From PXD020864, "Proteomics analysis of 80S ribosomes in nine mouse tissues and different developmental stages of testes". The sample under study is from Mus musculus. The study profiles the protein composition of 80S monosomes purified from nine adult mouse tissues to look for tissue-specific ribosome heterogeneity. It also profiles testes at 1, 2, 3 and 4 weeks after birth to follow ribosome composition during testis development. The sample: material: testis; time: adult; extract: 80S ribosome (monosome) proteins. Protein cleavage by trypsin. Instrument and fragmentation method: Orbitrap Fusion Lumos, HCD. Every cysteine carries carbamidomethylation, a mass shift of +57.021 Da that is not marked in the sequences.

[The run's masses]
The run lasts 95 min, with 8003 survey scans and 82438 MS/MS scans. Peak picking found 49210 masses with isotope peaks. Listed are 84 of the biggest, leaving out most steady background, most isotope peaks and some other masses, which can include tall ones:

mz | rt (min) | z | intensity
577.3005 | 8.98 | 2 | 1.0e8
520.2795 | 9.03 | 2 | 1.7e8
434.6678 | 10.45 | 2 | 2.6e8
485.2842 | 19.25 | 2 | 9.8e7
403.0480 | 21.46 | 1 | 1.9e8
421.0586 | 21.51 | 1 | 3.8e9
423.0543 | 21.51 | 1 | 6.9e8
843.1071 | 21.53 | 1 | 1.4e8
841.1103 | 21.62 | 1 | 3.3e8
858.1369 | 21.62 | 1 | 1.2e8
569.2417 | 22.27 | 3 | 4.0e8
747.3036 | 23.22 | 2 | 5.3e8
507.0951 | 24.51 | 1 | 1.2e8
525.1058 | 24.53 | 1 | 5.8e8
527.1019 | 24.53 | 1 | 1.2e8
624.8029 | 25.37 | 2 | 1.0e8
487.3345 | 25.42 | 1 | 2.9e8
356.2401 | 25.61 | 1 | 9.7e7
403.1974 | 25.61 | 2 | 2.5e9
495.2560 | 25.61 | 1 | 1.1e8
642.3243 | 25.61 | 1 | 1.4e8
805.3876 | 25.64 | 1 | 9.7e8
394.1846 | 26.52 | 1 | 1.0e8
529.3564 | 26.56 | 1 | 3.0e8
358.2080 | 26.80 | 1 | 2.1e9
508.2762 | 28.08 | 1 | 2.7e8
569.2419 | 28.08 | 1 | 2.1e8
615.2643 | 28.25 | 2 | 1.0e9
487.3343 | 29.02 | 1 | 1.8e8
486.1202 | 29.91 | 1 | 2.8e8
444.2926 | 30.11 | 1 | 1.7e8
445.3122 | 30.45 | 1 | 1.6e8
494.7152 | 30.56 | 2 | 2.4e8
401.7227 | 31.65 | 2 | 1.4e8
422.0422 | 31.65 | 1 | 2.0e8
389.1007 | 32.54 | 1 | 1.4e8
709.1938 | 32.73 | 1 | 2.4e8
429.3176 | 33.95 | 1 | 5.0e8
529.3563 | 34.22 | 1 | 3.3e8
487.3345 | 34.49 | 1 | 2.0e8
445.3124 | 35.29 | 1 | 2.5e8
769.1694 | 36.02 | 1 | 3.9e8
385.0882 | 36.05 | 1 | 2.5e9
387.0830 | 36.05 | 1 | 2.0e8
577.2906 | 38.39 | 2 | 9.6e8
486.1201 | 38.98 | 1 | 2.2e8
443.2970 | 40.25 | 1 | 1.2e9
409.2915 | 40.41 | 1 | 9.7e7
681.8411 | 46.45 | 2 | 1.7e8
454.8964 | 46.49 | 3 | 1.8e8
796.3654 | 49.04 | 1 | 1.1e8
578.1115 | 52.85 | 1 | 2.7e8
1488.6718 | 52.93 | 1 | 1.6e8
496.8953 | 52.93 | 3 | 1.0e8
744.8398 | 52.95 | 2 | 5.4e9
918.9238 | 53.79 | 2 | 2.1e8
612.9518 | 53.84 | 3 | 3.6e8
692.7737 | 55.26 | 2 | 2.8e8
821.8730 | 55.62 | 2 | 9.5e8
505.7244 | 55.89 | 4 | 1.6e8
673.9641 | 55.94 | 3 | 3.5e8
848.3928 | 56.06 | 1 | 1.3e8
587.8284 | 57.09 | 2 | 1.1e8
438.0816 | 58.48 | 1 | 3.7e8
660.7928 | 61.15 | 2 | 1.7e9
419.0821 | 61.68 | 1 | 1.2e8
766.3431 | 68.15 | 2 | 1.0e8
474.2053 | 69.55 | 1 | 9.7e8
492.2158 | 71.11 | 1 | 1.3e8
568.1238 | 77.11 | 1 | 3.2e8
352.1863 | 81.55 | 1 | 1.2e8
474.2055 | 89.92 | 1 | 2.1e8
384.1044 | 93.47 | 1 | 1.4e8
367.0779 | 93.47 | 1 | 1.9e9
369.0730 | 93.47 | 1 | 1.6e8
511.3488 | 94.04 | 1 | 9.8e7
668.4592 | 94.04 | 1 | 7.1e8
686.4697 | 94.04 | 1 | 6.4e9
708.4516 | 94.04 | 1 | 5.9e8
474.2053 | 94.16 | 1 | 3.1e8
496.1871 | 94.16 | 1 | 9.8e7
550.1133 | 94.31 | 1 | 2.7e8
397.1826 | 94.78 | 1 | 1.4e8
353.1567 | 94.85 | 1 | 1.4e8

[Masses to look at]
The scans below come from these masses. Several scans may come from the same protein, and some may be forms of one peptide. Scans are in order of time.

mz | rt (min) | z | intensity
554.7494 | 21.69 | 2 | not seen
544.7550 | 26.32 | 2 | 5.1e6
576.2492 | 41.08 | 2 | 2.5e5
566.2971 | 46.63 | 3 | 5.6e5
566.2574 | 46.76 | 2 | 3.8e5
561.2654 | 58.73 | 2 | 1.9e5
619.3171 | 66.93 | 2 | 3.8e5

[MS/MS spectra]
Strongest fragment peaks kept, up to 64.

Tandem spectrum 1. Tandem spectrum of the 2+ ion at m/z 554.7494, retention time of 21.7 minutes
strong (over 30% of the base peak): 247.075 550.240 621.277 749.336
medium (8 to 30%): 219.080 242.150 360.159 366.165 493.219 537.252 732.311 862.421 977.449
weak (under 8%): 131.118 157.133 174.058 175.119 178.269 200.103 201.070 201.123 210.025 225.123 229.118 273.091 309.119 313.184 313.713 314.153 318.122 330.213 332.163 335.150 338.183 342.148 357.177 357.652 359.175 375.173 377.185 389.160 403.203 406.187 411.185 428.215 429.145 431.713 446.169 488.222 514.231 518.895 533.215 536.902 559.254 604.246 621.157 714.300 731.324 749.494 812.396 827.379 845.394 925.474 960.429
Identified fragments: [(175.119, "y1"), (335.150, "y2"), (406.187, "y3"), (493.219, "y4"), (550.240, "y5"), (621.277, "y6"), (749.336, "y7"), (375.173, "y7²⁺"), (862.421, "y8"), (431.713, "y8²⁺"), (977.449, "y9"), (247.075, "b2"), (360.159, "b3"), (488.222, "b4"), (559.254, "b5"), (318.122, "y2-NH3"), (389.160, "y3-NH3"), (533.215, "y5-NH3"), (604.246, "y6-NH3"), (731.324, "y7-H2O"), (732.311, "y7-NH3"), (366.165, "y7-H2O²⁺"), (845.394, "y8-NH3"), (960.429, "y9-NH3"), (342.148, "b3-H2O"), (219.080, "a2"), (332.163, "a3"), (200.103, "internal-QA"), (201.123, "internal-DI-CO"), (229.118, "internal-DI"), (242.150, "internal-IQ"), (357.177, "internal-DIQ"), (428.215, "internal-DIQA")]
Likeliest peptide: MDIQAGSACR
Conf.: confident
Other contenders: none found
Source protein: Fatty acid-binding protein 9 (Fabp9, O08716)

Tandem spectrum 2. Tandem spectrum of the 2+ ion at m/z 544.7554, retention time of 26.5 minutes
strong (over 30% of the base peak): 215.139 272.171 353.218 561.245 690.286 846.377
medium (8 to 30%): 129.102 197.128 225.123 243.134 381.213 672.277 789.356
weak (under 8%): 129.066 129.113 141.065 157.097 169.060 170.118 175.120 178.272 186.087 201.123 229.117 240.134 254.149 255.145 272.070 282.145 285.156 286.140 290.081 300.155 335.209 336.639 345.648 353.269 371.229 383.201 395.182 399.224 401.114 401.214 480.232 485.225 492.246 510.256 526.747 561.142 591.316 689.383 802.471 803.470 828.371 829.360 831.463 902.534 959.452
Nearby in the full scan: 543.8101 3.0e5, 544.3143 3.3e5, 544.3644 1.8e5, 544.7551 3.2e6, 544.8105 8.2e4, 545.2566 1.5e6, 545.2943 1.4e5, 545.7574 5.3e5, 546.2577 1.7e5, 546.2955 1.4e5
Identified fragments: [(175.120, "y1"), (272.171, "y2"), (401.214, "y3"), (561.245, "y4"), (690.286, "y5"), (345.648, "y5²⁺"), (789.356, "y6"), (395.182, "y6²⁺"), (846.377, "y7"), (959.452, "y8"), (480.232, "y8²⁺"), (243.134, "b2"), (300.155, "b3"), (399.224, "b4"), (255.145, "y2-NH3"), (383.201, "y3-H2O"), (672.277, "y5-H2O"), (336.639, "y5-H2O²⁺"), (828.371, "y7-H2O"), (225.123, "b2-H2O"), (282.145, "b3-H2O"), (381.213, "b4-H2O"), (510.256, "b5-H2O"), (215.139, "a2"), (371.229, "a4"), (129.102, "internal-GV-CO"), (157.097, "internal-GV"), (201.123, "internal-VE-CO"), (229.117, "internal-VE"), (272.070, "internal-EC-H2O"), (286.140, "internal-GVE"), (290.081, "internal-EC"), (129.113, "imm R")]
Likeliest peptide: ELGVECEPR
Conf.: confident
Other contenders: none found
Source protein: Fatty acid-binding protein 9 (Fabp9, O08716)

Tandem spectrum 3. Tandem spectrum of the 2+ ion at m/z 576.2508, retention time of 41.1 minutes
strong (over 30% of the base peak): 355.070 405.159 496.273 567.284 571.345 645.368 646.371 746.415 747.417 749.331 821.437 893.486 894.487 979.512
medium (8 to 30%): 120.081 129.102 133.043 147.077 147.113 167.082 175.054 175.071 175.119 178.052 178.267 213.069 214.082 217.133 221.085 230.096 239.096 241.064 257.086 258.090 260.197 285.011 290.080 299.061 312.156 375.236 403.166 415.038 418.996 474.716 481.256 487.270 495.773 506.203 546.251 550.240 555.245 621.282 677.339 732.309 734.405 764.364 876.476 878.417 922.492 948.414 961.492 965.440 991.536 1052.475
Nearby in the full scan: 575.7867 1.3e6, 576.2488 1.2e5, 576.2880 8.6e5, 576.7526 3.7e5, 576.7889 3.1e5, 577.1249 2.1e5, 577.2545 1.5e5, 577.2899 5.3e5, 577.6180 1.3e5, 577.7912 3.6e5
Identified fragments: [(175.119, "y1"), (550.240, "y5"), (621.282, "y6"), (749.331, "y7"), (175.054, "b1"), (290.080, "b2"), (403.166, "b3"), (732.309, "y7-NH3"), (133.043, "imm C(cam)")]
Likeliest peptide: [+43.0058]-MDIQAGSACR
Conf.: tentative
Other contenders: none found
Source protein: Fatty acid-binding protein 9 (Fabp9, O08716), if the peptide is right

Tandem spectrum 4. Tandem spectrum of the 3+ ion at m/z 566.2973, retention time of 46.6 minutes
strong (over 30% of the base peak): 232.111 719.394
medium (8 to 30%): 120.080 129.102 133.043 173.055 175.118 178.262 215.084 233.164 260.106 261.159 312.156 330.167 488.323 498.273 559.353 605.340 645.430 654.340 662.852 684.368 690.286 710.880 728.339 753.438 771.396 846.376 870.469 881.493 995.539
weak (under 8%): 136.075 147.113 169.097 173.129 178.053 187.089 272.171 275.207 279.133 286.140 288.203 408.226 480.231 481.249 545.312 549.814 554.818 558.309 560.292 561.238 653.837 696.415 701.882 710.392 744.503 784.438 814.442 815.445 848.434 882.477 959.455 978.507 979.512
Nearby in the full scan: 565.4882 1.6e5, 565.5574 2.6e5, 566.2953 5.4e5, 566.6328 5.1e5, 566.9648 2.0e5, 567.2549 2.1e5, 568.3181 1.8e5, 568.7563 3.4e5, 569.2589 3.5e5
Identified fragments: [(175.118, "y1"), (288.203, "y2"), (488.323, "y4"), (559.353, "y5"), (696.415, "y6"), (753.438, "y7"), (881.493, "y8"), (995.539, "y9"), (498.273, "y9²⁺"), (554.818, "y10²⁺"), (605.340, "y11²⁺"), (662.852, "y12²⁺"), (719.394, "y13²⁺"), (260.106, "b2"), (978.507, "y9-NH3"), (654.340, "y12-NH3²⁺"), (710.392, "y13-H2O²⁺"), (710.880, "y13-NH3²⁺"), (133.043, "a1"), (232.111, "a2"), (560.292, "prec-H2O³⁺"), (312.156, "internal-LDT-H2O"), (330.167, "internal-LDT"), (979.512, "y9-NH3 iso1")]
Likeliest peptide: CVLDTINQGHATVIR
Conf.: confident
Other contenders: none found
Source protein: Izumo sperm-egg fusion protein 1 (Izumo1, Q9D9J7)

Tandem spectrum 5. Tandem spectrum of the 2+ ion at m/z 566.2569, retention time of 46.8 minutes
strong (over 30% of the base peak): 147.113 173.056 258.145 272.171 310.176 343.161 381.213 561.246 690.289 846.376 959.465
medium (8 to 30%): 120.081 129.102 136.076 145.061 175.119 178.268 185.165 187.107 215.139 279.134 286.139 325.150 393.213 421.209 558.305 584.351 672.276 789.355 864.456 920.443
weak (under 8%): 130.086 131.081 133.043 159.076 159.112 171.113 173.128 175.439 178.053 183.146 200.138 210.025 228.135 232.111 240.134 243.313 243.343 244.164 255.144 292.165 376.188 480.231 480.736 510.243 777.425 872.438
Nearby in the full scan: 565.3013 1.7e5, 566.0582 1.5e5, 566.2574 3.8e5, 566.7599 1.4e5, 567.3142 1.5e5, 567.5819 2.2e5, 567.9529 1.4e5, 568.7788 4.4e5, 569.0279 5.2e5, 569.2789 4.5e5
Compared with scan 2, the neutral mass is about 43.00 Da heavier. Shared peaks include scan 2's y1, y2, y4, y5, y6, y7, y8 and y8²⁺. Shifted by that mass: that scan's b2 to 286.139, b3 to 343.161.
Identified fragments: [(175.119, "y1"), (272.171, "y2"), (561.246, "y4"), (690.289, "y5"), (789.355, "y6"), (846.376, "y7"), (959.465, "y8"), (480.231, "y8²⁺"), (173.056, "b1"), (286.139, "b2"), (343.161, "b3"), (255.144, "y2-NH3"), (672.276, "y5-H2O"), (325.150, "b3-H2O"), (145.061, "a1"), (258.145, "a2"), (171.113, "internal-LG"), (133.043, "imm C(cam)"), (480.736, "y8²⁺ iso1")]
Likeliest peptide: [+43.0058]-ELGVECEPR
Conf.: fairly confident
Other contenders: none found
Source protein: Fatty acid-binding protein 9 (Fabp9, O08716)

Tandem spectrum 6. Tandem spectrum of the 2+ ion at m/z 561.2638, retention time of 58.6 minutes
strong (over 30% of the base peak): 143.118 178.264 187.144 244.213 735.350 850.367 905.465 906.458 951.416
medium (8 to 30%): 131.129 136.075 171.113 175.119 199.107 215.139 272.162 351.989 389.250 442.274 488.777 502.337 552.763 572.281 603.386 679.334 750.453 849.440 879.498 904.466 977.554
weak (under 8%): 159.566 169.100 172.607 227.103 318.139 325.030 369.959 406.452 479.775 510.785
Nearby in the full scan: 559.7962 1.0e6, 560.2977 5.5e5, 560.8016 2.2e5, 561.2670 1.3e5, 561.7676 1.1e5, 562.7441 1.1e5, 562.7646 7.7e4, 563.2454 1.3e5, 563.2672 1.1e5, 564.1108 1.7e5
Identified fragments: [(175.119, "y1"), (572.281, "y4"), (735.350, "y5"), (850.367, "y6"), (951.416, "y7"), (171.113, "b2"), (272.162, "b3"), (143.118, "a2"), (552.763, "prec-NH3²⁺"), (136.075, "imm Y")]
Likeliest peptide: GLTDYSFYR
Conf.: confident
Other contenders: none found
Source protein: Izumo sperm-egg fusion protein 1 (Izumo1, Q9D9J7)

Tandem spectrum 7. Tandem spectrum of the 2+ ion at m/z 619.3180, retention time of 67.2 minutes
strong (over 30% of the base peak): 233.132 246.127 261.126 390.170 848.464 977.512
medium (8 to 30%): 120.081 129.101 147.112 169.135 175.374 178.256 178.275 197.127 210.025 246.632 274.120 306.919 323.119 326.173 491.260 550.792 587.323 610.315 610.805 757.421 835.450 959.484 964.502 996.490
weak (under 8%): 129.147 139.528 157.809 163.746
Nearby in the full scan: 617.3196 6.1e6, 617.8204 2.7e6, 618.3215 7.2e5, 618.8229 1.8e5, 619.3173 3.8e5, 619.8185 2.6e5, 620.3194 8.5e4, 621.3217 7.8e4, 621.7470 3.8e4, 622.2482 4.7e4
Identified fragments: [(147.112, "y1"), (491.260, "y4"), (848.464, "y7"), (977.512, "y8"), (261.126, "b2"), (390.170, "b3"), (129.101, "y1-H2O"), (587.323, "y5-NH3"), (959.484, "y8-H2O"), (197.127, "b2-CH4SO"), (326.173, "b3-CH4SO"), (233.132, "a2"), (610.315, "prec-H2O²⁺"), (610.805, "prec-NH3²⁺"), (120.081, "imm F")]
Likeliest peptide: M[+15.9949]IEPFLGTWK
Conf.: fairly confident
Other contenders: none found
Source protein: Fatty acid-binding protein 9 (Fabp9, O08716)

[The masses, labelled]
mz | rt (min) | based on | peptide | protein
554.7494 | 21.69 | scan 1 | MDIQAGSACR | Fabp9
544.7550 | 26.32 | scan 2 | ELGVECEPR | Fabp9
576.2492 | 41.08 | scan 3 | [+43.0058]-MDIQAGSACR (only a guess) | Fabp9, if the peptide is right
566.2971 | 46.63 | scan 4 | CVLDTINQGHATVIR | Izumo1
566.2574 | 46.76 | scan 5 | [+43.0058]-ELGVECEPR | Fabp9
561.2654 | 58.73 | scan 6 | GLTDYSFYR | Izumo1
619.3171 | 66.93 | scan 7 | M[+15.9949]IEPFLGTWK | Fabp9

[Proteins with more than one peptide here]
- Scans 1, 2, 5 and 7: 3 peptides of Fatty acid-binding protein 9 (Fabp9, O08716). These scans cover residues 1-10, 23-31 and 50-59 of its 132 residues. Scan 3 may belong here too.
- Scans 4 and 6: 2 peptides of Izumo sperm-egg fusion protein 1 (Izumo1, Q9D9J7). These scans cover residues 192-200 and 233-247 of its 397 residues.